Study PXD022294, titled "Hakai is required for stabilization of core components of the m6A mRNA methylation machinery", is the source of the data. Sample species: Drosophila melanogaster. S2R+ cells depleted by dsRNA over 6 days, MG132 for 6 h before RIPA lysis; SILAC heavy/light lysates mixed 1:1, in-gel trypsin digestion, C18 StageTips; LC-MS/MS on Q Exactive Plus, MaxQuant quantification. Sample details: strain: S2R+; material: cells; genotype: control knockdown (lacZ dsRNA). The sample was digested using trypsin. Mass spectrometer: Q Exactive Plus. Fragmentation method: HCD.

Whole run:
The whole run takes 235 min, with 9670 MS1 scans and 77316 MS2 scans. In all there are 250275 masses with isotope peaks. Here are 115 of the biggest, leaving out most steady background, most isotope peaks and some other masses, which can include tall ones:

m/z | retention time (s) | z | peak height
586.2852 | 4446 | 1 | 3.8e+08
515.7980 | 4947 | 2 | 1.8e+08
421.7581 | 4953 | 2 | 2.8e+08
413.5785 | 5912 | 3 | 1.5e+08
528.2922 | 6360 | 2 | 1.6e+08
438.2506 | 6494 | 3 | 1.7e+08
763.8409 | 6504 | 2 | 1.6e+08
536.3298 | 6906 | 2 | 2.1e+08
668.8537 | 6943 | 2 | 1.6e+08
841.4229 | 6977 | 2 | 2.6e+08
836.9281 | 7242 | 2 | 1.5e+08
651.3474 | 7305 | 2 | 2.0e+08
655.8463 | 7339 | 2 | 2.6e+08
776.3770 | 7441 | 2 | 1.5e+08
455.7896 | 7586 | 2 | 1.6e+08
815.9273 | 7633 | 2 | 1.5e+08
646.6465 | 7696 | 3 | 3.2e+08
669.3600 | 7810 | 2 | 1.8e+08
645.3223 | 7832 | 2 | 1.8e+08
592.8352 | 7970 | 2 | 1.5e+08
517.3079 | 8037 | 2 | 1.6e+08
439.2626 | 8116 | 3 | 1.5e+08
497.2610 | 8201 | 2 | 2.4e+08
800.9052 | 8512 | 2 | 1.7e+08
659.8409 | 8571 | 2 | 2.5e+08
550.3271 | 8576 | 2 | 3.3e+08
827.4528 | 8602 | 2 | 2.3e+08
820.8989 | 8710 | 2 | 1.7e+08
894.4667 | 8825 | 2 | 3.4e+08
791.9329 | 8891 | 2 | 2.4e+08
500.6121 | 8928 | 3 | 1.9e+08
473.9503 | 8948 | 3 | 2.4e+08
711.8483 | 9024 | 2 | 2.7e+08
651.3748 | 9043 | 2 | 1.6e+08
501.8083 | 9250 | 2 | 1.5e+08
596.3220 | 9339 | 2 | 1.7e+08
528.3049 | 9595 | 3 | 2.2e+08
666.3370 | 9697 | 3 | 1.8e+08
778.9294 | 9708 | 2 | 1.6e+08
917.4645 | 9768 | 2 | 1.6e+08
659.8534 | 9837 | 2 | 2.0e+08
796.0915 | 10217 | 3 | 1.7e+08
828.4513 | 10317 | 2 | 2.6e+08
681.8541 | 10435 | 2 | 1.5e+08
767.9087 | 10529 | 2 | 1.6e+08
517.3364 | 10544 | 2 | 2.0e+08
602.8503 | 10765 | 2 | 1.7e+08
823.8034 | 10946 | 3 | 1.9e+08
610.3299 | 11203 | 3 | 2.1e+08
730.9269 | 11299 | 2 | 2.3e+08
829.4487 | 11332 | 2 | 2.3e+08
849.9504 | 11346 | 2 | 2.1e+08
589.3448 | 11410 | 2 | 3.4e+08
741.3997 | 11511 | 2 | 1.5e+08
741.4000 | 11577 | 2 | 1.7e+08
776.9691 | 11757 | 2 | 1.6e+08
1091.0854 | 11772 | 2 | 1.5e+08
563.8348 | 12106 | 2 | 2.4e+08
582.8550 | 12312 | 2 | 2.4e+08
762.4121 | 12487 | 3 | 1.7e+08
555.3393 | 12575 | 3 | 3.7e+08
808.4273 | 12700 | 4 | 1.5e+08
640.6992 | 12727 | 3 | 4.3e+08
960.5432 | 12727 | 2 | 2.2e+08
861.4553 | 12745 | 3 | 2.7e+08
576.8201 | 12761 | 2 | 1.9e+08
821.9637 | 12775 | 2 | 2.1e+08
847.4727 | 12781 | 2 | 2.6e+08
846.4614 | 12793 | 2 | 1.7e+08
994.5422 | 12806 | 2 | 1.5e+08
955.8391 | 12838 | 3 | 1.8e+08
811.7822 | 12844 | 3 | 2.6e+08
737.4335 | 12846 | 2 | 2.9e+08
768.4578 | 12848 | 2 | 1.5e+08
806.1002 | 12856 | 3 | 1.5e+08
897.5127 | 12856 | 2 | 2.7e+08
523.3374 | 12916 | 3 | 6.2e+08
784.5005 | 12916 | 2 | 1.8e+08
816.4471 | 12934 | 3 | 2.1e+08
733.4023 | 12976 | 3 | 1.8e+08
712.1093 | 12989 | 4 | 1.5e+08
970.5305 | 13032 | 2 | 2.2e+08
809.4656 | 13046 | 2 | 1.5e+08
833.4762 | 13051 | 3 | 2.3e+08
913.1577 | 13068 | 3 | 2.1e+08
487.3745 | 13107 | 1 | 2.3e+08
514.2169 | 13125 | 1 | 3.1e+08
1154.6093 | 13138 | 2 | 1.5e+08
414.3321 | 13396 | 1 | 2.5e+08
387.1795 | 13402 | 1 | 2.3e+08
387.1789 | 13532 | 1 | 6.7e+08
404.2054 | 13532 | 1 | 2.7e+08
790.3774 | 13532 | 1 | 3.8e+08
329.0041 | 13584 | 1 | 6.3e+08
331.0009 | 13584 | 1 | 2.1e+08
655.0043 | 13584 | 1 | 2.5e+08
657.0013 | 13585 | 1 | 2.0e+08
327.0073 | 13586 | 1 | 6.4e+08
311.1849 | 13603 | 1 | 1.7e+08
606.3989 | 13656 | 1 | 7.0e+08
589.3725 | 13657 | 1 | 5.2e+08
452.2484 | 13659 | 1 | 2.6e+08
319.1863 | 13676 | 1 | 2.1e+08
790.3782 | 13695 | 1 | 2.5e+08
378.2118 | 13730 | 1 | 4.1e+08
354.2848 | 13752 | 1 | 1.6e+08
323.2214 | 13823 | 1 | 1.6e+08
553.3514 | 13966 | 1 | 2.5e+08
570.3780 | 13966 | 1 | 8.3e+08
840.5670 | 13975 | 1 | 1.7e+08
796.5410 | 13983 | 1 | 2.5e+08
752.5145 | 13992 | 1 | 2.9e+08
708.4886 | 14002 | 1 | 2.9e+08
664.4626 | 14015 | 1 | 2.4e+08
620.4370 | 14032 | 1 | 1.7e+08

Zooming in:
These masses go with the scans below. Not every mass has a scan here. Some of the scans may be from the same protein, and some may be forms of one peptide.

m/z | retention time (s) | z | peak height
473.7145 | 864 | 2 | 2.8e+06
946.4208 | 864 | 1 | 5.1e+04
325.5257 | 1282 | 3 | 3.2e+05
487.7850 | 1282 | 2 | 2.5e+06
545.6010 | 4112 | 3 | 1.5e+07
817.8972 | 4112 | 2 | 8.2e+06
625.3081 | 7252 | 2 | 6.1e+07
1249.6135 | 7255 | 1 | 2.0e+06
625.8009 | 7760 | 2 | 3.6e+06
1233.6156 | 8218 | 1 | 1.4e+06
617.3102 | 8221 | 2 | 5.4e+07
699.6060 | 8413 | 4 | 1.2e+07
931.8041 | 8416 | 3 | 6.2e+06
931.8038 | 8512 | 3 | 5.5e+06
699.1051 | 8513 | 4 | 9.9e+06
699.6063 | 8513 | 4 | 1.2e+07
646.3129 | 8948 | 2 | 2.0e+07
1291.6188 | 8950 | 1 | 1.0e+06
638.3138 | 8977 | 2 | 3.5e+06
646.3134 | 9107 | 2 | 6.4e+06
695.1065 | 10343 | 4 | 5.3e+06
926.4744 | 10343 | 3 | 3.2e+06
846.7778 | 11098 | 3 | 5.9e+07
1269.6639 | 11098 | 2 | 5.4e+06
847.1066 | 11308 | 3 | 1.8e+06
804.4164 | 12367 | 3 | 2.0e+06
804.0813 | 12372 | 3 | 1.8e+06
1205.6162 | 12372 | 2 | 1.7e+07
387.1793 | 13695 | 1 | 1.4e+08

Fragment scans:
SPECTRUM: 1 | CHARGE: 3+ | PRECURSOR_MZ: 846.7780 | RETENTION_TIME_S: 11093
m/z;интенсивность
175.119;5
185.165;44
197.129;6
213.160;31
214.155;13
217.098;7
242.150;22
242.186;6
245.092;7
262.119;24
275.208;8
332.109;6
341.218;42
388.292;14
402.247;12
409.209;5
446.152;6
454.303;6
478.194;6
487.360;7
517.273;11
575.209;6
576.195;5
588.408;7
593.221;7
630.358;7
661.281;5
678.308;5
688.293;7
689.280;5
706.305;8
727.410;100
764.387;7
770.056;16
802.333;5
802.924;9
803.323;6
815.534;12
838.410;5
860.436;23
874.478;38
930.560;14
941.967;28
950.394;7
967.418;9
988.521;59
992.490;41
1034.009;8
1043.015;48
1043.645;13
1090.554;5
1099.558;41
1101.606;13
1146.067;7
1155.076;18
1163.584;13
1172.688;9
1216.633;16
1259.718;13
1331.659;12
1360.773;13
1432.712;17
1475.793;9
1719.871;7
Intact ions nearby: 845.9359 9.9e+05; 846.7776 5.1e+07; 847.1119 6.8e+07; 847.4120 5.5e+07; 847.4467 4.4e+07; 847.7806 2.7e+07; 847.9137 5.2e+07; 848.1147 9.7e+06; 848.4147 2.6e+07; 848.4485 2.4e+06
Peak assignments: y2 (275.21), y3 (388.29), y4 (487.36), y5 (588.41), y7 (815.53), y8 (930.56), y9 (1043.65), y10 (1172.69), y11 (1259.72), y11^2+ (630.36), y12 (1360.77), y13 (1475.79), y14^2+ (802.92), y15 (1719.87), y15^2+ (860.44), y16^2+ (941.97), y17^2+ (992.49), y18^2+ (1043.02), y19^2+ (1099.56), y20^2+ (1163.58), b2 (213.16), b3 (341.22), b4 (454.30), y18-18^2+ (1034.01), y19-18^2+ (1090.55), y20-17^2+ (1155.08), a2 (185.17), int LQ-28 (214.16), int LQ (242.15), int LK (242.19)
Best hit: VLQLTTYDEDTSELDNLTVLKK
Assignment confidence: secure, 99%
Other contenders: none in contention
Source protein: Vinculin (Vinc, O46037)

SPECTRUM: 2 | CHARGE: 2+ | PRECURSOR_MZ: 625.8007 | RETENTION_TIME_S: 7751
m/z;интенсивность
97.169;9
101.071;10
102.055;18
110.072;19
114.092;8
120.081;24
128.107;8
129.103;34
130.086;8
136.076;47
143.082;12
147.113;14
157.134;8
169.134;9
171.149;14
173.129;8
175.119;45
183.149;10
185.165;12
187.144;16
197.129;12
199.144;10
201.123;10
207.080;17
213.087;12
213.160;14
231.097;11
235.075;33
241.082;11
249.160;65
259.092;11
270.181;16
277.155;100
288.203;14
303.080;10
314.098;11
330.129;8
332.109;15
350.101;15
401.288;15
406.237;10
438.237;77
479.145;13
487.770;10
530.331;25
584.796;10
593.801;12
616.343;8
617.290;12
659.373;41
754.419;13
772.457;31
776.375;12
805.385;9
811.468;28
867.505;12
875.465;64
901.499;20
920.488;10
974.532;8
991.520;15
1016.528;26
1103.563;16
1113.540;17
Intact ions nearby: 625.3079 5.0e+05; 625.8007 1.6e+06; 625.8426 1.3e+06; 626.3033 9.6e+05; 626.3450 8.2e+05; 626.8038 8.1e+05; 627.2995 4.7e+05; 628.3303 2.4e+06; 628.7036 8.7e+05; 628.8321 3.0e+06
Peak assignments: y1 (175.12), y2 (288.20), y3 (401.29), y4 (530.33), y5 (659.37), y6 (772.46), y7 (901.50), y8 (1016.53), y9 (1103.56), b2 (235.08), b3 (350.10), b4 (479.15), a2 (207.08), precursor-64^2+ (593.80), precursor-17^2+ (617.29), int SDE-18 (314.10), int SDE (332.11), imm(E) (102.06)
Best hit: M(+15.99)SDELQ(+0.98)EIIR
Assignment confidence: secure, 99%
Other contenders: none in contention
Source protein: Vinculin (Vinc, O46037)

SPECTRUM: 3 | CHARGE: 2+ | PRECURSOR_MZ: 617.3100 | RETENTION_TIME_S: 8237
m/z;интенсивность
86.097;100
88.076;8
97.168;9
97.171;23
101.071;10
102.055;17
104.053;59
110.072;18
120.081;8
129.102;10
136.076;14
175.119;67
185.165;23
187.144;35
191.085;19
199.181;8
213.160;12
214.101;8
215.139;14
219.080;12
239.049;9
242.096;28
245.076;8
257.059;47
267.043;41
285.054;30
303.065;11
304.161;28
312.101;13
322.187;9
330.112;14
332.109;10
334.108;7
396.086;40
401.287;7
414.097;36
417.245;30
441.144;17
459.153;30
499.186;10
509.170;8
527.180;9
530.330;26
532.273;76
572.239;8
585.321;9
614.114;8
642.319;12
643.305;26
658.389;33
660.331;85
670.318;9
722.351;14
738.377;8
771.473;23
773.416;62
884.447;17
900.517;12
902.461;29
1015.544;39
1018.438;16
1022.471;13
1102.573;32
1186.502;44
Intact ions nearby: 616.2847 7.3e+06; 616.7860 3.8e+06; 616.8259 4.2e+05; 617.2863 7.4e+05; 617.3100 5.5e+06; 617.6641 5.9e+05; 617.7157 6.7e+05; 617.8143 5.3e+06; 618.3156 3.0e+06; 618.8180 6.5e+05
Compared with scan 2, this peptide measures about 16.98 Da lighter. Shared peaks include that scan's y1, y3 and y4.
Peak assignments: y1 (175.12), y3 (401.29), y4 (530.33), y5 (658.39), y6 (771.47), y7 (900.52), y8 (1015.54), y9 (1102.57), b2 (219.08), b3 (334.11), a2 (191.09), int SDE (332.11), imm(L/I) (86.10), imm(Q) (101.07), imm(E) (102.06), imm(M) (104.05)
Best hit: MSDELQEIIR
Assignment confidence: secure, 99%
Other contenders: none in contention
Source protein: Vinculin (Vinc, O46037)
Apparently also in the isolation window: C(+125.05)TELQDIER (2+), giving y2 (304.16), b2 (330.11), y3 (417.25), b3 (459.15), y4 (532.27), b4 (572.24), y5 (660.33), y6 (773.42), y7 (902.46)

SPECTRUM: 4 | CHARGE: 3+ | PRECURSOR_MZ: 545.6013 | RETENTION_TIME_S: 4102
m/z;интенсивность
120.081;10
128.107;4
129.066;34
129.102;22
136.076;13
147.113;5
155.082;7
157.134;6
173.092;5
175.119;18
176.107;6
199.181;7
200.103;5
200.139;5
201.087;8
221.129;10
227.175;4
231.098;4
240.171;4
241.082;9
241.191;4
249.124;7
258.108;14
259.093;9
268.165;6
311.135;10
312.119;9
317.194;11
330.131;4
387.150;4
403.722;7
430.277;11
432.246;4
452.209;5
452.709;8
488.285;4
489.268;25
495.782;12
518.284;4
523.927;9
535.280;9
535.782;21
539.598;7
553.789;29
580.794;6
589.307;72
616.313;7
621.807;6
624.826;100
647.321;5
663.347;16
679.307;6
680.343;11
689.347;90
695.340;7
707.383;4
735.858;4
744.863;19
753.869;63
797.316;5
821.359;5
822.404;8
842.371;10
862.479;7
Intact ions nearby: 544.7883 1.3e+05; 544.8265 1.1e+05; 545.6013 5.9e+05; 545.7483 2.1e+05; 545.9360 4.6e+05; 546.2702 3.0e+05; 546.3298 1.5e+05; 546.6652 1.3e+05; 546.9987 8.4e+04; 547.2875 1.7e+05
Peak assignments: y1 (175.12), y3 (317.19), y4 (430.28), y6 (707.38), y7^2+ (432.25), y8^2+ (489.27), y9^2+ (553.79), y10^2+ (589.31), y11^2+ (624.83), y12^2+ (689.35), y13^2+ (753.87), b2 (129.07), b3 (258.11), b4 (387.15), y10-17^2+ (580.79), y11-17^2+ (616.31), y12-18^2+ (680.34), y13-18^2+ (744.86), precursor-18^3+ (539.60), int AE-28 (173.09), int AE (201.09), int EE-28 (231.10), int EE-18 (241.08), int EE (259.09), int AEE-18 (312.12), int AEE (330.13), imm(Y) (136.08)
Best hit: GAEEAAENRNYLAAR
Assignment confidence: secure, 99%
Other contenders: none in contention
Source protein: Vinculin (Vinc, O46037)

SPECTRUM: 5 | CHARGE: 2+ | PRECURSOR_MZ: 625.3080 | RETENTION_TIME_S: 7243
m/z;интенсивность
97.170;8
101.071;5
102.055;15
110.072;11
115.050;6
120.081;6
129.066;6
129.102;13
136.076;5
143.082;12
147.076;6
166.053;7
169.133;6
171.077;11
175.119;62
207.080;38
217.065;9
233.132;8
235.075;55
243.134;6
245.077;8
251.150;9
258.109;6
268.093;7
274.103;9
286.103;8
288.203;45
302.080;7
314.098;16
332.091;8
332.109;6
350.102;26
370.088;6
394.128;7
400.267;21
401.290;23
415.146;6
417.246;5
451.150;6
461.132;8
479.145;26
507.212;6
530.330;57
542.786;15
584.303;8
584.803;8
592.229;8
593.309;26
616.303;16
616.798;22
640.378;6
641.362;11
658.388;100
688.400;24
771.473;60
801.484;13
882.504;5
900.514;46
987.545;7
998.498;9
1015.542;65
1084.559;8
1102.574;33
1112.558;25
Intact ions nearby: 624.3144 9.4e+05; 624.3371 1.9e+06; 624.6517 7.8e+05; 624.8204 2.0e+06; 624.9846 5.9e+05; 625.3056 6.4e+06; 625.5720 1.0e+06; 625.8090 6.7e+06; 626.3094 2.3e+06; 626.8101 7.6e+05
Compared with scan 2, this peptide measures about 0.99 Da lighter. Shared peaks include that scan's b2, b3, b4, y1, y2, y3 and y4. Shifted by that mass: scan 2's y5 to 658.39, y6 to 771.47, y7 to 900.51, y8 to 1015.54, y9 to 1102.57.
Peak assignments: y1 (175.12), y2 (288.20), y3 (401.29), y4 (530.33), y5 (658.39), y6 (771.47), y7 (900.51), y8 (1015.54), y9 (1102.57), b2 (235.08), b3 (350.10), b4 (479.15), b5 (592.23), y5-18 (640.38), y5-17 (641.36), y7-18 (882.50), y9-18 (1084.56), y9-18^2+ (542.79), b2-64 (171.08), b2-18 (217.07), b3-64 (286.10), b3-18 (332.09), b4-64 (415.15), b4-18 (461.13), a2 (207.08), a4 (451.15), precursor-64^2+ (593.31), precursor-18^2+ (616.30), precursor-17^2+ (616.80), int EL (243.13), int DE (245.08), int QE (258.11), int SDE-18 (314.10), int SDE (332.11), imm(Q) (101.07), imm(E) (102.06)
Best hit: M(+15.99)SDELQEIIR
Assignment confidence: secure, 99%
Other contenders: none in contention
Source protein: Vinculin (Vinc, O46037)

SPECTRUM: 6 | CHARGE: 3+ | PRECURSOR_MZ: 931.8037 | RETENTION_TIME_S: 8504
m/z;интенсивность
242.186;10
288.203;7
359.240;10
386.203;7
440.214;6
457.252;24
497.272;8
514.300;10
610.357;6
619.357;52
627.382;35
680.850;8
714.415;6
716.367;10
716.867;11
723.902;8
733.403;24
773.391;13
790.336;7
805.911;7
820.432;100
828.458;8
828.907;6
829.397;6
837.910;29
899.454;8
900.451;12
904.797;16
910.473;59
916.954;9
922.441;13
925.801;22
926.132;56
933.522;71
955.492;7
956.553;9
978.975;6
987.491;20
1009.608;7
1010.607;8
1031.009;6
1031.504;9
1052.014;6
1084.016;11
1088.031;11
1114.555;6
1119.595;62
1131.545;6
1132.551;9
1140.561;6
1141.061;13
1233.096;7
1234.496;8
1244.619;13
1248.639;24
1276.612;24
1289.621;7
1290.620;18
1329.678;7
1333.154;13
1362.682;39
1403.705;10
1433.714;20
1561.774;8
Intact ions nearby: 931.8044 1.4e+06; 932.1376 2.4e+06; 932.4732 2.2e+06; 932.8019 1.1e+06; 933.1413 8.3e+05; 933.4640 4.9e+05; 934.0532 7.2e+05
Peak assignments: y2 (288.20), y3 (359.24), y5 (619.36), y6 (733.40), y7 (820.43), y8 (933.52), y9 (1119.60), y10 (1248.64), y11 (1362.68), y12 (1433.71), y13 (1561.77), y18^2+ (1084.02), y19^2+ (1140.56), y21^2+ (1233.10), y22^2+ (1276.61), y23^2+ (1333.15), b2 (242.19), b5 (514.30), b6 (627.38), b7 (714.42), b8 (828.46), b9 (956.55), b12^2+ (680.85), b13^2+ (716.37), b14^2+ (773.39), b15^2+ (837.91), b17^2+ (987.49), b18^2+ (1031.01), b19^2+ (1088.03), y17-18^2+ (1031.50), y18-64^2+ (1052.01), y19-18^2+ (1131.55), y22-64^2+ (1244.62), b5-17 (497.27), b6-17 (610.36), b15-18^2+ (828.91), b15-17^2+ (829.40), b16-17^2+ (922.44), b17-17^2+ (978.98), precursor-64^3+ (910.47), precursor-18^3+ (925.80), precursor-17^3+ (926.13), int LSNA (386.20), b13^2+ 13C (716.87), y19^2+ 13C (1141.06)
Best hit: KLSNAISNKM(+15.99)EQANEWLSNPYALR
Assignment confidence: secure, 99%
Other contenders: none in contention
Source protein: Vinculin (Vinc, O46037)

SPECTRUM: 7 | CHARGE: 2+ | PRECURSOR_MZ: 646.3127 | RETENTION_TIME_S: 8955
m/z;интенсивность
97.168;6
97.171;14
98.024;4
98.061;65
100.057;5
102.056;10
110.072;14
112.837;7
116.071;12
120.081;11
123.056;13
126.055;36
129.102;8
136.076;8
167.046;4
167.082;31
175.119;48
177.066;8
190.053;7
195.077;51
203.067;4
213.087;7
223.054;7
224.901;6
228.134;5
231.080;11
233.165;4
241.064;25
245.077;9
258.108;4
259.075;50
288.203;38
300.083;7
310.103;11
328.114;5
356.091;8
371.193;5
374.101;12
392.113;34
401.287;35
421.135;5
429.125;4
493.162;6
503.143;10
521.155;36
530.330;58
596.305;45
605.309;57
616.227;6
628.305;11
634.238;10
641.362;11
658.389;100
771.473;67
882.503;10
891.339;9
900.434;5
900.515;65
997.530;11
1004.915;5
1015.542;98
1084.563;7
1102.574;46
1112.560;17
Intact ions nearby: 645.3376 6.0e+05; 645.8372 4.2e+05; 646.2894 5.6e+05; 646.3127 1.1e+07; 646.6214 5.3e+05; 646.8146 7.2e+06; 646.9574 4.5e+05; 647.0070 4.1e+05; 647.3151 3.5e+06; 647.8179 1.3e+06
Relative to scan 5, this peptide measures about 42.01 Da heavier. Recurring here: scan 5's y2, y3, y4, y5, y6, y7, y8 and y9. Shifted by that mass: scan 5's b3 to 392.11, b4 to 521.16, b5 to 634.24.
Peak assignments: y1 (175.12), y2 (288.20), y3 (401.29), y4 (530.33), y5 (658.39), y6 (771.47), y7 (900.52), y8 (1015.54), y9 (1102.57), b1 (190.05), b3 (392.11), b4 (521.16), b5 (634.24), b7 (891.34), y5-17 (641.36), y7-18 (882.50), y8-18 (997.53), y9-18 (1084.56), b2-64 (213.09), b2-18 (259.08), b3-64 (328.11), b3-18 (374.10), b4-18 (503.14), b5-18 (616.23), a4 (493.16), int SD (203.07), int DE (245.08), int QE (258.11), int ELQ (371.19), imm(E) (102.06)
Best hit: (+42.01)-M(+15.99)SDELQEIIR
Assignment confidence: probable, 90%
Other contenders: none in contention
Source protein: Vinculin (Vinc, O46037)

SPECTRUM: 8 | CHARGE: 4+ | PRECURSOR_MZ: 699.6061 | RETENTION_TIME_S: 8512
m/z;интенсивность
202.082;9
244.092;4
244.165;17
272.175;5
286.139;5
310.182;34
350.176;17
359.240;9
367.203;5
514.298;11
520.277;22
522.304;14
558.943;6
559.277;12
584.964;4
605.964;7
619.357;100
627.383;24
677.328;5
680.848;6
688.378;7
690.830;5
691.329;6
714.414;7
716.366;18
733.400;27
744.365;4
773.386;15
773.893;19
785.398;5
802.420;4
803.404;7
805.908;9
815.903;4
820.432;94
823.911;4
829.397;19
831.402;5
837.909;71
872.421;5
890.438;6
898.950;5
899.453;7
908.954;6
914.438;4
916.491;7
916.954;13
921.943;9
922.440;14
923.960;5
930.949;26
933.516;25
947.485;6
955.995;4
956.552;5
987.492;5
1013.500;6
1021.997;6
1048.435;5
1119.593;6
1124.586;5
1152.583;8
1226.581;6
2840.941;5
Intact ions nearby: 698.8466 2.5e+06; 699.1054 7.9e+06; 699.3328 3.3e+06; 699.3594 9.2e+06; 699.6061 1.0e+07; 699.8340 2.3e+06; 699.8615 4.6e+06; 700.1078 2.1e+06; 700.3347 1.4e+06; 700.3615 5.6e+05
Peak assignments: y3 (359.24), y4 (522.30), y5 (619.36), y5^2+ (310.18), y6 (733.40), y6^2+ (367.20), y7 (820.43), y8 (933.52), y9 (1119.59), b5 (514.30), b6 (627.38), b7 (714.41), b9 (956.55), b12^2+ (680.85), b13^2+ (716.37), b14^2+ (773.39), b15^2+ (837.91), b15^3+ (558.94), b16^2+ (930.95), b17^2+ (987.49), y7-18 (802.42), y7-17 (803.40), y8-17 (916.49), b15-17^2+ (829.40), b16-18^2+ (921.94), b16-17^2+ (922.44), b18-18^2+ (1022.00), int SN (202.08), int NE (244.09), b15^3+ 13C (559.28), b14^2+ 13C (773.89)
Best hit: KLSNAISNKM(+15.99)EQANEWLSNPYALR isolated at M+2
Assignment confidence: secure, 99%
Other contenders: none in contention
Source protein: Vinculin (Vinc, O46037)

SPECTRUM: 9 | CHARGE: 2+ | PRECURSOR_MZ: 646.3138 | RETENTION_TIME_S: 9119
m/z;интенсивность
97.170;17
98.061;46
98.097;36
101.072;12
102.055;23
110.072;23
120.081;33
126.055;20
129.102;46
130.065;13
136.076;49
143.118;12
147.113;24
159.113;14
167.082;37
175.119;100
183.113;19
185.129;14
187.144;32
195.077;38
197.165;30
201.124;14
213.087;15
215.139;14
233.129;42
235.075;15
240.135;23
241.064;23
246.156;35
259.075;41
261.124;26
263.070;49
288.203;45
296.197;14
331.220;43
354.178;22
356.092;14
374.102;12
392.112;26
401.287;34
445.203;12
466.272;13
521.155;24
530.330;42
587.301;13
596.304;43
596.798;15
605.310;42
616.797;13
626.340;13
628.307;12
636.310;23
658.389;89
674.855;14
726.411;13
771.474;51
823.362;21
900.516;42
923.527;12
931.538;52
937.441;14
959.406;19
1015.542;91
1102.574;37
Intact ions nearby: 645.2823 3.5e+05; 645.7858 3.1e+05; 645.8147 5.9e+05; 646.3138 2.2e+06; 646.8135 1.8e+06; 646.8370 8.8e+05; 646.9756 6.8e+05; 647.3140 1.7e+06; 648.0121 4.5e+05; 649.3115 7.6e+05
The same precursor as scan 7, but 3 min later. Recurring here: scan 7's y2, y3, y4, y5, y6, y7, y8 and y9.
Peak assignments: y1 (175.12), y2 (288.20), y3 (401.29), y4 (530.33), y5 (658.39), y6 (771.47), y7 (900.52), y8 (1015.54), y9 (1102.57), b3 (392.11), b4 (521.16), b2-64 (213.09), b2-18 (259.08), b3-18 (374.10), imm(Q) (101.07), imm(E) (102.06)
Best hit: (+42.01)-M(+15.99)SDELQEIIR
Assignment confidence: probable, 90%
Other contenders: none in contention
Source protein: Vinculin (Vinc, O46037)

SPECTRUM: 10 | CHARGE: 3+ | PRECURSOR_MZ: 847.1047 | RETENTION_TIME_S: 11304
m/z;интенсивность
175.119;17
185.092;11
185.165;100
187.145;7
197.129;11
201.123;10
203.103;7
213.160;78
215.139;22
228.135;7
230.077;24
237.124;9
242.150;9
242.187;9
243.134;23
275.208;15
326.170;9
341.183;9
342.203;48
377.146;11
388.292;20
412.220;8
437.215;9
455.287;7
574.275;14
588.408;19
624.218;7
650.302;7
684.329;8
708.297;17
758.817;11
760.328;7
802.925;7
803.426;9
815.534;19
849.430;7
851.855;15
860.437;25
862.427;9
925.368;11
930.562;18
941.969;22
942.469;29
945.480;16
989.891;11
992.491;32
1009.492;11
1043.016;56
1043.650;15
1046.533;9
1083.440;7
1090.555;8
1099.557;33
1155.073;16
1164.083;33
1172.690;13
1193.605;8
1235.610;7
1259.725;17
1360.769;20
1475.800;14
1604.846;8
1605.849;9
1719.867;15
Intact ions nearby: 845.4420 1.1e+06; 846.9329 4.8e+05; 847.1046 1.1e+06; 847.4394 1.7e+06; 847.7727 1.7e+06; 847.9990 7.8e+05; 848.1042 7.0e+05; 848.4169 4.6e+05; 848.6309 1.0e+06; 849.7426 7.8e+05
Relative to scan 1, this peptide measures about 0.98 Da heavier. Recurring here: that scan's y13, y14^2+, y15, y15^2+, y16^2+, y17^2+, y18^2+ and y19^2+. Shifted by that mass, divided by the ion's charge: scan 1's b3 to 342.20, b4 to 455.29, y20^2+ to 1164.08.
Peak assignments: y2 (275.21), y3 (388.29), y5 (588.41), y7 (815.53), y8 (930.56), y9 (1043.65), y10 (1172.69), y11 (1259.73), y12 (1360.77), y13 (1475.80), y14 (1604.85), y14^2+ (802.93), y15 (1719.87), y15^2+ (860.44), y16^2+ (941.97), y17^2+ (992.49), y18^2+ (1043.02), y19^2+ (1099.56), y20^2+ (1164.08), b2 (213.16), b3 (342.20), b4 (455.29), y19-18^2+ (1090.56), y20-18^2+ (1155.07), b7-17 (803.43), a2 (185.17), int TT-18 (185.09), int LT-28 (187.15), int LT-18 (197.13), int TV (201.12), int TT (203.10), int LT (215.14), int NL (228.14), int DN (230.08), int LK (242.19), int LQ(+0.98) (243.13), y16^2+ 13C (942.47), y14 13C (1605.85)
Best hit: VLQ(+0.98)LTTYDEDTSELDNLTVLKK
Assignment confidence: secure, 99%
Other contenders: none in contention
Source protein: Vinculin (Vinc, O46037)

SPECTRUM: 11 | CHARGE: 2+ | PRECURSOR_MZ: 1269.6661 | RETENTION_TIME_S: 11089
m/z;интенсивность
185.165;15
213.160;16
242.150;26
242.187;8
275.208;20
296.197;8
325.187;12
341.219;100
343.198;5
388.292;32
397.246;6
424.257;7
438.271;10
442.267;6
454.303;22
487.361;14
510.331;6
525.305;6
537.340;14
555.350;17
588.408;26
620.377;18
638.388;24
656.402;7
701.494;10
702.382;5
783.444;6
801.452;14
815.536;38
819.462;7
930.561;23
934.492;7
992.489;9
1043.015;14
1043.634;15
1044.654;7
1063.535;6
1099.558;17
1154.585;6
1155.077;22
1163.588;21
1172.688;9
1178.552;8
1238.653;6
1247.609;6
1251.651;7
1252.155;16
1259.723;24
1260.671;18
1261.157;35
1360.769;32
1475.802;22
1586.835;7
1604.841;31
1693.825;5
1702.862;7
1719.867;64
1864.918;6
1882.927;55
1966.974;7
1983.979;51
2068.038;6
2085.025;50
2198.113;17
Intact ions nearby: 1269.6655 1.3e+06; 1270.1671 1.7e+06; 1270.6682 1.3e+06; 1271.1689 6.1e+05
The same neutral mass as scan 1, at another charge and at about the same time. Recurring here: that scan's y11, y12, y13, y15, y17^2+, y18^2+, y19^2+ and y20^2+.
Peak assignments: y2 (275.21), y3 (388.29), y4 (487.36), y5 (588.41), y6 (701.49), y7 (815.54), y8 (930.56), y10 (1172.69), y11 (1259.72), y12 (1360.77), y13 (1475.80), y14 (1604.84), y15 (1719.87), y16 (1882.93), y17 (1983.98), y17^2+ (992.49), y18 (2085.03), y18^2+ (1043.02), y19 (2198.11), y19^2+ (1099.56), y20^2+ (1163.59), b2 (213.16), b3 (341.22), b4 (454.30), b5 (555.35), b6 (656.40), b7 (819.46), b8 (934.49), b9 (1063.54), b10 (1178.55), y14-18 (1586.84), y16-18 (1864.92), y20-18^2+ (1154.59), y20-17^2+ (1155.08), b5-18 (537.34), b6-18 (638.39), b7-18 (801.45), a2 (185.17), precursor-17^2+ (1261.16), int LQ (242.15), int LK (242.19), int QLT-18 (325.19), int QLT (343.20)
Best hit: VLQLTTYDEDTSELDNLTVLKK
Assignment confidence: secure, 99%
Other contenders: none in contention
Source protein: Vinculin (Vinc, O46037)

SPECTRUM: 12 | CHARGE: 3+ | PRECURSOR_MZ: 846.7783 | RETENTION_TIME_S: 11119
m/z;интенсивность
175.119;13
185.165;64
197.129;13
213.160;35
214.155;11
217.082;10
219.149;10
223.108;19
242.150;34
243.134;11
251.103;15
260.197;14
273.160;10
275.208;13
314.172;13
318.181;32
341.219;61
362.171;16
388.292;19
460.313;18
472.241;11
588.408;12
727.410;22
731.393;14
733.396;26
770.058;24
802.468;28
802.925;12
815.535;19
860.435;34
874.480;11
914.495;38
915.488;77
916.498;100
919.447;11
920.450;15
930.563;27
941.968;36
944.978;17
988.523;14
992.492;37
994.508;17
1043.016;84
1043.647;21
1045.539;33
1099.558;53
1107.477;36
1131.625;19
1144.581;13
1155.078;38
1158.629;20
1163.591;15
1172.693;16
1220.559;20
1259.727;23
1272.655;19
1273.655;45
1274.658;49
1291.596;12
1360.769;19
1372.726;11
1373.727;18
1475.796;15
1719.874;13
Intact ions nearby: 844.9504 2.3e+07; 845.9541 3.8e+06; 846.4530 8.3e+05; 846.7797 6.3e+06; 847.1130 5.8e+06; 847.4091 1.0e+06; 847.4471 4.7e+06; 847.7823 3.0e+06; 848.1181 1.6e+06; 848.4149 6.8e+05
Same precursor as scan 1 and at about the same time. The peaks in common include scan 1's y14^2+, y15, y15^2+, y16^2+, y17^2+, y18^2+, y19^2+ and y20^2+.
Peak assignments: y2 (275.21), y3 (388.29), y5 (588.41), y7 (815.54), y8 (930.56), y9 (1043.65), y10 (1172.69), y11 (1259.73), y12 (1360.77), y13 (1475.80), y14^2+ (802.93), y15 (1719.87), y15^2+ (860.44), y16^2+ (941.97), y17^2+ (992.49), y18^2+ (1043.02), y19^2+ (1099.56), y20^2+ (1163.59), b2 (213.16), b3 (341.22), y20-17^2+ (1155.08), a2 (185.17), int LQ-28 (214.16), int DT (217.08), int LQ (242.15), int EL (243.13)
Best hit: VLQLTTYDEDTSELDNLTVLKK
Assignment confidence: secure, 99%
Other contenders: none in contention
Source protein: Vinculin (Vinc, O46037)

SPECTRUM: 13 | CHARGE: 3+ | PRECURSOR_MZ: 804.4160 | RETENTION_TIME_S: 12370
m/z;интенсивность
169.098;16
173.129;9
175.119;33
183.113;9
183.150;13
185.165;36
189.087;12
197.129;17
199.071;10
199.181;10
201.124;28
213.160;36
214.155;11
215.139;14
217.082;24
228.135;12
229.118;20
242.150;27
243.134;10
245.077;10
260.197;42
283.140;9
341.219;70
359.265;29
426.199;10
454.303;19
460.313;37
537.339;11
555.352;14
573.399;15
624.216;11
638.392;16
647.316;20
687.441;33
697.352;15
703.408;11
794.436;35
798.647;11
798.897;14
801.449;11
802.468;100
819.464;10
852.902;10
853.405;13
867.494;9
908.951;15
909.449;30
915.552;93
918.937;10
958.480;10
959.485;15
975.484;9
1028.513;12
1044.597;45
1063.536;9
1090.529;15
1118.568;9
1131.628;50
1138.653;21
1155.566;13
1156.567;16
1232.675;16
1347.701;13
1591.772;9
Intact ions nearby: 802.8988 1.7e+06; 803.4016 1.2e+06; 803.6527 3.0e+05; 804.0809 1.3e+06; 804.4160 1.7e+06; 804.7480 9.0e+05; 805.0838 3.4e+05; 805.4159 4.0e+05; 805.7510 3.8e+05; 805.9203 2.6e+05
Peak assignments: y2 (260.20), y3 (359.27), y4 (460.31), y5 (573.40), y6 (687.44), y7 (802.47), y8 (915.55), y9 (1044.60), y10 (1131.63), y11 (1232.68), y12 (1347.70), y14 (1591.77), b2 (213.16), b3 (341.22), b4 (454.30), b5 (555.35), b7 (819.46), b9 (1063.54), y19-18^2+ (1090.53), b5-18 (537.34), b6-18 (638.39), b7-18 (801.45), a2 (185.17), int TV-28 (173.13), int TV-18 (183.11), int TS (189.09), int LT-18 (197.13), int DT-18 (199.07), int TV (201.12), int LQ-28 (214.16), int LT (215.14), int DT (217.08), int NL (228.14), int LD (229.12), int LQ (242.15), int EL (243.13), int DE (245.08)
Best hit: VLQLTTYDEDTSELDNLTVLK isolated at M+1
Assignment confidence: secure, 99%
Other contenders: none in contention
Source protein: Vinculin (Vinc, O46037)

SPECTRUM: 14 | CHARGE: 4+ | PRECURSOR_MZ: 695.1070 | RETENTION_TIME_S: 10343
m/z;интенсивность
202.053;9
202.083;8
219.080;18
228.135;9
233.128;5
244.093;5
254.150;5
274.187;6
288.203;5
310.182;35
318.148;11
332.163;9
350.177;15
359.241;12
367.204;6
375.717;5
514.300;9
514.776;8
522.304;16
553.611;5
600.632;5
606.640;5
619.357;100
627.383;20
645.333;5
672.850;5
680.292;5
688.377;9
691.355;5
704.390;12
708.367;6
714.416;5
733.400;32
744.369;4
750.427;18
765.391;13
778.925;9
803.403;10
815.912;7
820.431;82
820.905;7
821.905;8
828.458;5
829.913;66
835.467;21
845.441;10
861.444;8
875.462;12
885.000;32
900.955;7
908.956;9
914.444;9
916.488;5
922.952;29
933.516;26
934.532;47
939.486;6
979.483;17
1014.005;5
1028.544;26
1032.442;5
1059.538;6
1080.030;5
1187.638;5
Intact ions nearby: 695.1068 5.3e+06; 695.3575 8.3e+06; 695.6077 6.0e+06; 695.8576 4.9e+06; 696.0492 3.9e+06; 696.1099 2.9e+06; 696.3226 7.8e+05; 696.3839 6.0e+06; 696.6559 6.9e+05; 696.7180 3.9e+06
Relative to scan 6, this peptide measures about 15.99 Da lighter. Shared peaks include scan 6's b7, b8, y2, y3, y5, y6, y7 and y8. Moved by the same mass, divided by the ion's charge: scan 6's b12^2+ to 672.85, b13^2+ to 708.37, b14^2+ to 765.39, b15^2+ to 829.91, b19^2+ to 1080.03.
Peak assignments: y2 (288.20), y3 (359.24), y4 (522.30), y5 (619.36), y5^2+ (310.18), y6 (733.40), y6^2+ (367.20), y7 (820.43), y8 (933.52), b5 (514.30), b6 (627.38), b7 (714.42), b8 (828.46), b12^2+ (672.85), b13^2+ (708.37), b14^2+ (765.39), b15^2+ (829.91), b15^3+ (553.61), b16^2+ (922.95), b19^2+ (1080.03), y7-17 (803.40), y8-17 (916.49), b15-18^2+ (820.91), b16-17^2+ (914.44), b18-18^2+ (1014.01), int SN (202.08), int NE (244.09), int PYA (332.16)
Best hit: KLSNAISNKMEQANEWLSNPYALR
Assignment confidence: secure, 99%
Other contenders: none in contention
Source protein: Vinculin (Vinc, O46037)

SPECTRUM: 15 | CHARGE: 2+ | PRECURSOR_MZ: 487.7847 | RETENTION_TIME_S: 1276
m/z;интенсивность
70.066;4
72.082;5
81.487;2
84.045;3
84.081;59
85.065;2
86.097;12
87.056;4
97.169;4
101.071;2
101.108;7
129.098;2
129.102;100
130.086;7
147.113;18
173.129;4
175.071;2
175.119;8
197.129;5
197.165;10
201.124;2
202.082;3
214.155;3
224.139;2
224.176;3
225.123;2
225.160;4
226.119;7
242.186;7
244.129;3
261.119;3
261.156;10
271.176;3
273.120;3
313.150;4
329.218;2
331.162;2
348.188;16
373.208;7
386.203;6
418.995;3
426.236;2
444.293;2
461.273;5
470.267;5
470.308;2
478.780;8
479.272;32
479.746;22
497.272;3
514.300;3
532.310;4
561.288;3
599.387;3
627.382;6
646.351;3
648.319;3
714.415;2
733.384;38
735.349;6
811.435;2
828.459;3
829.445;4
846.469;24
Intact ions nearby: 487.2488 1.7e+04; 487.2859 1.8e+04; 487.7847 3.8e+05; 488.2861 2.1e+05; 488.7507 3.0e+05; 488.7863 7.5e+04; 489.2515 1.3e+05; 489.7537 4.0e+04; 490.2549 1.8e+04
Against scan 14, this peptide measures about 1802.84 Da lighter. The peaks in common include scan 14's b5, b6, b7 and b8.
Peak assignments: y1 (147.11), y2 (261.16), y3 (348.19), y4 (461.27), y5 (532.31), y6 (646.35), y7 (733.38), y8 (846.47), b2 (242.19), b3 (329.22), b5 (514.30), b6 (627.38), b7 (714.42), b8 (828.46), y1-18 (129.10), y1-17 (130.09), y2-17 (244.13), y3-17 (331.16), y8-17 (829.45), b2-18 (224.18), b2-17 (225.16), b4-17 (426.24), b5-17 (497.27), b8-17 (811.44), a1 (101.11), a6 (599.39), precursor-18^2+ (478.78), precursor-17^2+ (479.27), int LS-28 (173.13), int LS (201.12), int SN (202.08), int SNA (273.12), int LSNA (386.20), imm(K-17) (84.08), imm(L/I) (86.10), imm(N) (87.06)
Best hit: KLSNAISNK
Assignment confidence: secure, 99%
Other contenders: none in contention
Source protein: Vinculin (Vinc, O46037)
Apparently also in the isolation window: QLSSSTPEK (2+), giving y3 (373.21), y5 (561.29), y6 (648.32), y7 (735.35)

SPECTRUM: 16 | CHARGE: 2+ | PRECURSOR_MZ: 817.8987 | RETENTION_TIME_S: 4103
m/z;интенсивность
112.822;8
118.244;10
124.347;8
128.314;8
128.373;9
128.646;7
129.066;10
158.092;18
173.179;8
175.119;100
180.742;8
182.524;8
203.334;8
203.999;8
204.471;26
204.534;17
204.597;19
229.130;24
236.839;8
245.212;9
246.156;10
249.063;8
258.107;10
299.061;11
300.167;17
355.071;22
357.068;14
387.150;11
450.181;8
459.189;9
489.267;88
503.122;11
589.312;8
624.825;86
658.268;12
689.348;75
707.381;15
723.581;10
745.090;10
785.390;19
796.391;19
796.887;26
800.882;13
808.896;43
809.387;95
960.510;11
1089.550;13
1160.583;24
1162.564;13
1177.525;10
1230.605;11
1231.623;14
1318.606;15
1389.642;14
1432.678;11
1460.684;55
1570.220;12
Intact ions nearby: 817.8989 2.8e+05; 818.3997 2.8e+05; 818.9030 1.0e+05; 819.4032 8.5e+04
Same neutral mass as scan 4, in a different charge state and at about the same time. Shared peaks include scan 4's b3, b4, y1, y6, y8^2+, y10^2+, y11^2+ and y12^2+.
Peak assignments: y1 (175.12), y2 (246.16), y6 (707.38), y8^2+ (489.27), y10^2+ (589.31), y11^2+ (624.83), y12^2+ (689.35), b2 (129.07), b3 (258.11), b4 (387.15), b7 (658.27), b12 (1318.61), b13 (1389.64), b14 (1460.68), y1-17 (158.09), y2-17 (229.13), y3-17 (300.17), y8-17 (960.51), y9-17 (1089.55), y10-17 (1160.58), y11-17 (1231.62), a14 (1432.68), precursor-18^2+ (808.90), precursor-17^2+ (809.39)
Best hit: GAEEAAENRNYLAAR
Assignment confidence: secure, 99%
Other contenders: none in contention
Source protein: Vinculin (Vinc, O46037)

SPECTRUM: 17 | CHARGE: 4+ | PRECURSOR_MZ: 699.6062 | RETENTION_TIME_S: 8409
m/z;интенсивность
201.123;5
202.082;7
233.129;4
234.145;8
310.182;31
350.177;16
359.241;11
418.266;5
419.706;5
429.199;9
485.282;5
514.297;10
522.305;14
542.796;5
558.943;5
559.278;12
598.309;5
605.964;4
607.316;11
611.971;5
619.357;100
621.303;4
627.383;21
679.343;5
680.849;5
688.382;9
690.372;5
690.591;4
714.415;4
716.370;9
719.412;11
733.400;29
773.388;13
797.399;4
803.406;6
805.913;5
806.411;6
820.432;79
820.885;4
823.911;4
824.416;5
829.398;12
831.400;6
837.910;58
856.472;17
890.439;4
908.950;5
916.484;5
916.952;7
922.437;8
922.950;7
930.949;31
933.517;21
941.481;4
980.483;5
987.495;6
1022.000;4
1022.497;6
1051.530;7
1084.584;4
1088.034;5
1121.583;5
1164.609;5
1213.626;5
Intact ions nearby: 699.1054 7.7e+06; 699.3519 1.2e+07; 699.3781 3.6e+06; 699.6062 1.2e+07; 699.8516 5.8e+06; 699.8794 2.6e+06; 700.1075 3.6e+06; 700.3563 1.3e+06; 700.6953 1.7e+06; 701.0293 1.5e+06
Peak assignments: y3 (359.24), y4 (522.31), y5 (619.36), y5^2+ (310.18), y6 (733.40), y7 (820.43), y8 (933.52), b5 (514.30), b6 (627.38), b7 (714.42), b12^2+ (680.85), b13^2+ (716.37), b14^2+ (773.39), b15^2+ (837.91), b15^3+ (558.94), b16^2+ (930.95), b17^2+ (987.50), b19^2+ (1088.03), y7-17 (803.41), y8-17 (916.48), b15-17^2+ (829.40), b16-17^2+ (922.44), b18-18^2+ (1022.00), b18-17^2+ (1022.50), int LS (201.12), int SN (202.08), b15^3+ 13C (559.28)
Best hit: KLSNAISNKM(+15.99)EQANEWLSNPYALR isolated at M+2
Assignment confidence: secure, 99%
Other contenders: none in contention
Source protein: Vinculin (Vinc, O46037)

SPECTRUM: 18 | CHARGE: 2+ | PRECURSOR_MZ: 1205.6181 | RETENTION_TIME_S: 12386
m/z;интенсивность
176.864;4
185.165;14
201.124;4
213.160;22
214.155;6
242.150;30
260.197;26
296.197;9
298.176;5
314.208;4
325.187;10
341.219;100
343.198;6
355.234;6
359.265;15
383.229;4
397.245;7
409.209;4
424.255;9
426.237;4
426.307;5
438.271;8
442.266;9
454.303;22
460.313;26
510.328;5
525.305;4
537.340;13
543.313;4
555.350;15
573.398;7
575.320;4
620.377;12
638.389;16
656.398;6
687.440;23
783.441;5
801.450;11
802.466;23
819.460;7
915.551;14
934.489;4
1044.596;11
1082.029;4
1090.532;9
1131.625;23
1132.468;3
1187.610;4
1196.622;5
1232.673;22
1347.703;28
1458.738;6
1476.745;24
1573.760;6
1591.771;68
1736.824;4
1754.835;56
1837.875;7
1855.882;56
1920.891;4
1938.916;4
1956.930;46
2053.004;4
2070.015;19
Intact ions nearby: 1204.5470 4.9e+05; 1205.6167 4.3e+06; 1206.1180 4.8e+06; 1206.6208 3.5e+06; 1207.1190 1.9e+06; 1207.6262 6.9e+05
Relative to scan 1, the neutral mass is about 128.09 Da lighter. The peaks in common include that scan's b2, b3 and b4. Shifted by that mass: that scan's y3 to 260.20 (y2 here), y4 to 359.27 (y3 here), y5 to 460.31 (y4 here), y7 to 687.44 (y6 here), y8 to 802.47 (y7 here).
Peak assignments: y2 (260.20), y3 (359.27), y4 (460.31), y5 (573.40), y6 (687.44), y7 (802.47), y8 (915.55), y9 (1044.60), y10 (1131.63), y11 (1232.67), y12 (1347.70), y13 (1476.75), y14 (1591.77), y15 (1754.84), y16 (1855.88), y17 (1956.93), y18 (2070.02), b2 (213.16), b3 (341.22), b4 (454.30), b5 (555.35), b6 (656.40), b7 (819.46), b8 (934.49), y13-18 (1458.74), y14-18 (1573.76), y15-18 (1736.82), y16-18 (1837.88), y17-18 (1938.92), y18-17 (2053.00), y19-18^2+ (1090.53), b5-18 (537.34), b6-18 (638.39), b7-18 (801.45), a2 (185.17), a4 (426.31), precursor-18^2+ (1196.62), int TV (201.12), int LQ-28 (214.16), int LQ (242.15), int LTV-18 (296.20), int LTV (314.21), int QLT-18 (325.19), int QLT (343.20), int LQL (355.23)
Best hit: VLQLTTYDEDTSELDNLTVLK
Assignment confidence: secure, 99%
Other contenders: none in contention
Source protein: Vinculin (Vinc, O46037)

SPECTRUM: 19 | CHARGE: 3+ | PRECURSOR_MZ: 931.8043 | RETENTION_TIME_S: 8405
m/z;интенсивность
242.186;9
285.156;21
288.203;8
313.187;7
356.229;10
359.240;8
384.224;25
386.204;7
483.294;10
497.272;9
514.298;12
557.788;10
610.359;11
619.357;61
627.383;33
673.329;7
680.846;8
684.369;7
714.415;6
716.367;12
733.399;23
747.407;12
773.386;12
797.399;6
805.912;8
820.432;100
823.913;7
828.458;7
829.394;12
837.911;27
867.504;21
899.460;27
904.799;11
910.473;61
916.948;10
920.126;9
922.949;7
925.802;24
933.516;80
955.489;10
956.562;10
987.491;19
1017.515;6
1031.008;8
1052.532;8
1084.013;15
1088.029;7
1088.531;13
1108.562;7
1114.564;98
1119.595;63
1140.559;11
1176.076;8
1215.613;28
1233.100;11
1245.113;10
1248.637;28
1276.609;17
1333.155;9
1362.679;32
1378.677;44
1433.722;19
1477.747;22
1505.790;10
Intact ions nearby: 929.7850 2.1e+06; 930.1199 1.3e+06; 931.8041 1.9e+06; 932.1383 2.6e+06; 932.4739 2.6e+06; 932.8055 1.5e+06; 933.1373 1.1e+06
The same precursor as scan 6, but 2 min earlier. The peaks in common include that scan's y10, y11, y12, y18^2+, y19^2+, y21^2+, y22^2+ and y23^2+.
Peak assignments: y2 (288.20), y3 (359.24), y5 (619.36), y6 (733.40), y7 (820.43), y8 (933.52), y9 (1119.60), y10 (1248.64), y11 (1362.68), y12 (1433.72), y18^2+ (1084.01), y19^2+ (1140.56), y20^2+ (1176.08), y21^2+ (1233.10), y22^2+ (1276.61), y23^2+ (1333.16), b2 (242.19), b5 (514.30), b6 (627.38), b7 (714.42), b8 (828.46), b12^2+ (680.85), b13^2+ (716.37), b14^2+ (773.39), b15^2+ (837.91), b17^2+ (987.49), b18^2+ (1031.01), b19^2+ (1088.03), y11-17^2+ (673.33), y19-64^2+ (1108.56), b5-17 (497.27), b6-17 (610.36), b11-17 (1215.61), b15-17^2+ (829.39), precursor-64^3+ (910.47), precursor-18^3+ (925.80), int LSNA (386.20), b19^2+ 13C (1088.53)
Best hit: KLSNAISNKM(+15.99)EQANEWLSNPYALR
Assignment confidence: secure, 99%
Other contenders: none in contention
Source protein: Vinculin (Vinc, O46037)
Apparently also in the isolation window: GINVVYTPPQSFQSAPR (2+), giving b3 (285.16), b4 (384.22), b5 (483.29), b7 (747.41), y9 (1017.52), y10 (1114.56), y12 (1378.68), y13 (1477.75)

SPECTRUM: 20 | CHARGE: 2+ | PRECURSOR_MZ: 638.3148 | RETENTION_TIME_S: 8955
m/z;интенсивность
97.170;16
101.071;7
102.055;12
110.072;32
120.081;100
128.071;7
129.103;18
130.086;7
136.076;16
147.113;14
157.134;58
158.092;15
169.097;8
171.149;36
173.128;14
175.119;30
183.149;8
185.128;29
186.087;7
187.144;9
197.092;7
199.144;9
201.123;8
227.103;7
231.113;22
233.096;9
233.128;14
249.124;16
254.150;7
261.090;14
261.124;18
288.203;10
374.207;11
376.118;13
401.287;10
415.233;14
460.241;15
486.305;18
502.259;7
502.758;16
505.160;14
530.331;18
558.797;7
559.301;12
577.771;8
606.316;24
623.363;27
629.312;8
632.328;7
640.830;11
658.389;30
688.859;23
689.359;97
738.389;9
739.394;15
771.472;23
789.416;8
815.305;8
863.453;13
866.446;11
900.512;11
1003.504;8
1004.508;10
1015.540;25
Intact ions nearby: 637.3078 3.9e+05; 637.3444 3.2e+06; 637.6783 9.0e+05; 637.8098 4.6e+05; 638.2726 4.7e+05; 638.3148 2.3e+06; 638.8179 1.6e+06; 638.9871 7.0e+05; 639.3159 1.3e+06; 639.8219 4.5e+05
Relative to scan 5, this peptide measures about 26.01 Da heavier. The peaks in common include scan 5's y1, y2, y3, y4, y5, y6, y7 and y8. Shifted by that mass: scan 5's b2 to 261.09, b3 to 376.12, b4 to 505.16.
Peak assignments: y1 (175.12), y2 (288.20), y3 (401.29), y4 (530.33), y5 (658.39), y6 (771.47), y7 (900.51), y8 (1015.54), b2 (261.09), b3 (376.12), b4 (505.16), y1-17 (158.09), b2-64 (197.09), a2 (233.10), precursor-64^2+ (606.32), precursor-18^2+ (629.31), imm(Q) (101.07), imm(E) (102.06)
Best hit: (+26.02)-M(+15.99)SDELQEIIR
Assignment confidence: probable, 85%
Other contenders: none in contention
Source protein: Vinculin (Vinc, O46037)

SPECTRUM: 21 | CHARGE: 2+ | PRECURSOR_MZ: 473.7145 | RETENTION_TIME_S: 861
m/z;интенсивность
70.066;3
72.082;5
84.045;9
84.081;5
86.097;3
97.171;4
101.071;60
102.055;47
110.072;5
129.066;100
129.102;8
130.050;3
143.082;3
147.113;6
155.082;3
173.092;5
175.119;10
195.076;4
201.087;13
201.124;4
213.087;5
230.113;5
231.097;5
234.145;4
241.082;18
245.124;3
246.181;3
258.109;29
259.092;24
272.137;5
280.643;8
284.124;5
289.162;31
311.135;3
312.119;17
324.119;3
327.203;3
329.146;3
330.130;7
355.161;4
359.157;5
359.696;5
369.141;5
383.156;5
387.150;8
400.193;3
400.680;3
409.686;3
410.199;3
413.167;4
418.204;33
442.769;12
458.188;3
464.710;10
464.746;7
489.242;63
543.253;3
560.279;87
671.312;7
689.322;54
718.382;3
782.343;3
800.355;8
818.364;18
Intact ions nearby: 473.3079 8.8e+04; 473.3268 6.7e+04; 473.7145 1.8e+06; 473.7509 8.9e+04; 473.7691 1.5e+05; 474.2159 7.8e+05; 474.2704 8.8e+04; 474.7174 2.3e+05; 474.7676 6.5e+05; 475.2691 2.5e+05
Compared with scan 4, this peptide measures about 688.37 Da lighter. Recurring here: scan 4's b2, b3, b4 and y1. Moved by the same mass, divided by the ion's charge: that scan's y10^2+ to 245.12 (y4^2+ here), y11^2+ to 280.64 (y5^2+ here), y13^2+ to 409.69 (y7^2+ here).
Peak assignments: y1 (175.12), y2 (289.16), y3 (418.20), y4 (489.24), y4^2+ (245.12), y5 (560.28), y5^2+ (280.64), y6 (689.32), y7 (818.36), y7^2+ (409.69), b2 (129.07), b3 (258.11), b4 (387.15), b5 (458.19), y2-17 (272.14), y3-18 (400.19), y5-17 (543.25), y6-18 (671.31), y7-18 (800.36), y7-18^2+ (400.68), b4-18 (369.14), a2 (101.07), a3 (230.11), a4 (359.16), precursor-18^2+ (464.71), int AA (143.08), int AE-28 (173.09), int AE (201.09), int EE-28 (231.10), int EE-18 (241.08), int EE (259.09), int AEE-18 (312.12), int AEE (330.13), imm(E-18) (84.05), imm(E) (102.06)
Best hit: GAEEAAENR
Assignment confidence: secure, 99%
Other contenders: none in contention
Source protein: Vinculin (Vinc, O46037)

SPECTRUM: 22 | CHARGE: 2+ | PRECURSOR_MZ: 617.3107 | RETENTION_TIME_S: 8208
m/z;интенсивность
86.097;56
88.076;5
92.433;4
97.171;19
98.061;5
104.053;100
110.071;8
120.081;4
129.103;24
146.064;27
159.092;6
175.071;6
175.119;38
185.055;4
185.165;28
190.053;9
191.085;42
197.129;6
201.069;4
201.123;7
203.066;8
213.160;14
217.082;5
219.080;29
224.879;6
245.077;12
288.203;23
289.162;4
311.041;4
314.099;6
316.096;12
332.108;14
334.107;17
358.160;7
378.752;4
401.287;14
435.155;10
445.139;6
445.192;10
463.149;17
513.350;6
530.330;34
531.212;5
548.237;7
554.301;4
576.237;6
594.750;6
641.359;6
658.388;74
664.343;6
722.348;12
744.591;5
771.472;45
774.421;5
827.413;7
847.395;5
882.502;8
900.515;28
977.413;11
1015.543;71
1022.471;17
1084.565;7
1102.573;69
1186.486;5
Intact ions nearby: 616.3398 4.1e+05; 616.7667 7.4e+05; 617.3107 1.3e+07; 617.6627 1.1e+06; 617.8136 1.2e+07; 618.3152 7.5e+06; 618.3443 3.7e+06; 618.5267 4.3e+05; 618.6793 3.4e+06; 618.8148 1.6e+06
The same precursor as scan 3 and at about the same time. Recurring here: scan 3's y1, y3, y4, y5, y6, y7, y8 and y9.
Peak assignments: y1 (175.12), y2 (288.20), y3 (401.29), y4 (530.33), y5 (658.39), y6 (771.47), y7 (900.52), y8 (1015.54), y9 (1102.57), b2 (219.08), b3 (334.11), b4 (463.15), b5 (576.24), y5-17 (641.36), y7-18 (882.50), y9-18 (1084.57), b2-18 (201.07), b3-18 (316.10), b4-18 (445.14), a2 (191.09), a4 (435.16), a5 (548.24), int SD-28 (175.07), int SD-18 (185.06), int SD (203.07), int DE-28 (217.08), int DE (245.08), int SDE-18 (314.10), int SDE (332.11), int DEL (358.16), int SDEL (445.19), imm(L/I) (86.10), imm(M) (104.05)
Best hit: MSDELQEIIR
Assignment confidence: secure, 99%
Other contenders: none in contention
Source protein: Vinculin (Vinc, O46037)

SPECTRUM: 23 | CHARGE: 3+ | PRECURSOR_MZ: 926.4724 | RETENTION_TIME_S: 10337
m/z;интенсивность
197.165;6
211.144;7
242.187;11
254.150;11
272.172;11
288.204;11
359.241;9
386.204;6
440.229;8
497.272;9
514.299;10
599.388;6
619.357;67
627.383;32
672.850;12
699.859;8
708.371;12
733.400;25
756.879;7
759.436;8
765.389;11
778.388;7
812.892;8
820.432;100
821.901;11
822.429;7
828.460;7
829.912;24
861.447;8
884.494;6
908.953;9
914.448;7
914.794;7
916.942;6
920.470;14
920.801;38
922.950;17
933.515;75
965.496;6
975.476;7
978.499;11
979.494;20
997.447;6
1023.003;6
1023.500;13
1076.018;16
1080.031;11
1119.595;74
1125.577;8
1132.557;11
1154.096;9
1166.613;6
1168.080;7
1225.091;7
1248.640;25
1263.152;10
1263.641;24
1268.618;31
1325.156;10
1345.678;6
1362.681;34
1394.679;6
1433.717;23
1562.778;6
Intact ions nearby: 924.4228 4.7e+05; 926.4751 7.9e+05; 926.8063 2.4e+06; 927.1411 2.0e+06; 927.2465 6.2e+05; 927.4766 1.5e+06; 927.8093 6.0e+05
Same neutral mass as scan 14, at another charge and at about the same time. Shared peaks include scan 14's b16^2+, b19^2+, y2, y3, y5, y6, y7 and y8.
Peak assignments: y2 (288.20), y3 (359.24), y5 (619.36), y6 (733.40), y7 (820.43), y8 (933.52), y9 (1119.60), y10 (1248.64), y11 (1362.68), y12 (1433.72), y16^2+ (975.48), y18^2+ (1076.02), y19^2+ (1132.56), y20^2+ (1168.08), y21^2+ (1225.09), y22^2+ (1268.62), y23^2+ (1325.16), b2 (242.19), b5 (514.30), b6 (627.38), b8 (828.46), b12^2+ (672.85), b13^2+ (708.37), b14^2+ (765.39), b15^2+ (829.91), b16^2+ (922.95), b17^2+ (979.49), b18^2+ (1023.00), b19^2+ (1080.03), y17-18^2+ (1023.50), b5-17 (497.27), b13-17^2+ (699.86), b14-17^2+ (756.88), a6 (599.39), precursor-18^3+ (920.47), precursor-17^3+ (920.80), int LSNA (386.20)
Best hit: KLSNAISNKMEQANEWLSNPYALR
Assignment confidence: secure, 99%
Other contenders: none in contention
Source protein: Vinculin (Vinc, O46037)

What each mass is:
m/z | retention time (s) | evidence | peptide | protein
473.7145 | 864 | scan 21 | GAEEAAENR | Vinc
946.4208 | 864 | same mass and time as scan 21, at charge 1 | GAEEAAENR | Vinc
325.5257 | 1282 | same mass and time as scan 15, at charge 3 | KLSNAISNK | Vinc
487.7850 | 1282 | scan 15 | KLSNAISNK | Vinc
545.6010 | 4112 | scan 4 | GAEEAAENRNYLAAR | Vinc
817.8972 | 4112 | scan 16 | GAEEAAENRNYLAAR | Vinc
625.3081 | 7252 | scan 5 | M(+15.99)SDELQEIIR | Vinc
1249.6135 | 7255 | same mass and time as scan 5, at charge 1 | M(+15.99)SDELQEIIR | Vinc
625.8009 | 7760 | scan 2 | M(+15.99)SDELQ(+0.98)EIIR | Vinc
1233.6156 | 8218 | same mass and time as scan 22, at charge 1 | MSDELQEIIR | Vinc
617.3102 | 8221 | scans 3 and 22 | MSDELQEIIR | Vinc
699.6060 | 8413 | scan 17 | KLSNAISNKM(+15.99)EQANEWLSNPYALR isolated at M+2 | Vinc
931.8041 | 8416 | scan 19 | KLSNAISNKM(+15.99)EQANEWLSNPYALR | Vinc
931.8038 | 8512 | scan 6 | KLSNAISNKM(+15.99)EQANEWLSNPYALR | Vinc
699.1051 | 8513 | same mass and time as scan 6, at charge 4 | KLSNAISNKM(+15.99)EQANEWLSNPYALR | Vinc
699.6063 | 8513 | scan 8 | KLSNAISNKM(+15.99)EQANEWLSNPYALR isolated at M+2 | Vinc
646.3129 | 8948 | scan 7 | (+42.01)-M(+15.99)SDELQEIIR | Vinc
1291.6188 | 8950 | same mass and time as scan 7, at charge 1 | (+42.01)-M(+15.99)SDELQEIIR | Vinc
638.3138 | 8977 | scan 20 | (+26.02)-M(+15.99)SDELQEIIR | Vinc
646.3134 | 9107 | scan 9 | (+42.01)-M(+15.99)SDELQEIIR | Vinc
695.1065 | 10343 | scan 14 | KLSNAISNKMEQANEWLSNPYALR | Vinc
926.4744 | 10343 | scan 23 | KLSNAISNKMEQANEWLSNPYALR | Vinc
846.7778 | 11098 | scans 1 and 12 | VLQLTTYDEDTSELDNLTVLKK | Vinc
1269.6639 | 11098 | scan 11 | VLQLTTYDEDTSELDNLTVLKK | Vinc
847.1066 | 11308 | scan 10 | VLQ(+0.98)LTTYDEDTSELDNLTVLKK | Vinc
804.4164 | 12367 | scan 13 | VLQLTTYDEDTSELDNLTVLK isolated at M+1 | Vinc
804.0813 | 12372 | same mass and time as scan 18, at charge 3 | VLQLTTYDEDTSELDNLTVLK | Vinc
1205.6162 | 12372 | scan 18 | VLQLTTYDEDTSELDNLTVLK | Vinc
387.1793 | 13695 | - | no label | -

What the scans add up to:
- Scans 1, 2, 3, 4, 5, 6, 7, 8, 9, 10, 11, 12, 13, 14, 15, 16, 17, 18, 19, 20, 21, 22 and 23: 7 peptides of Vinculin (Vinc, O46037). These scans cover residues 221-290 of its 961 residues.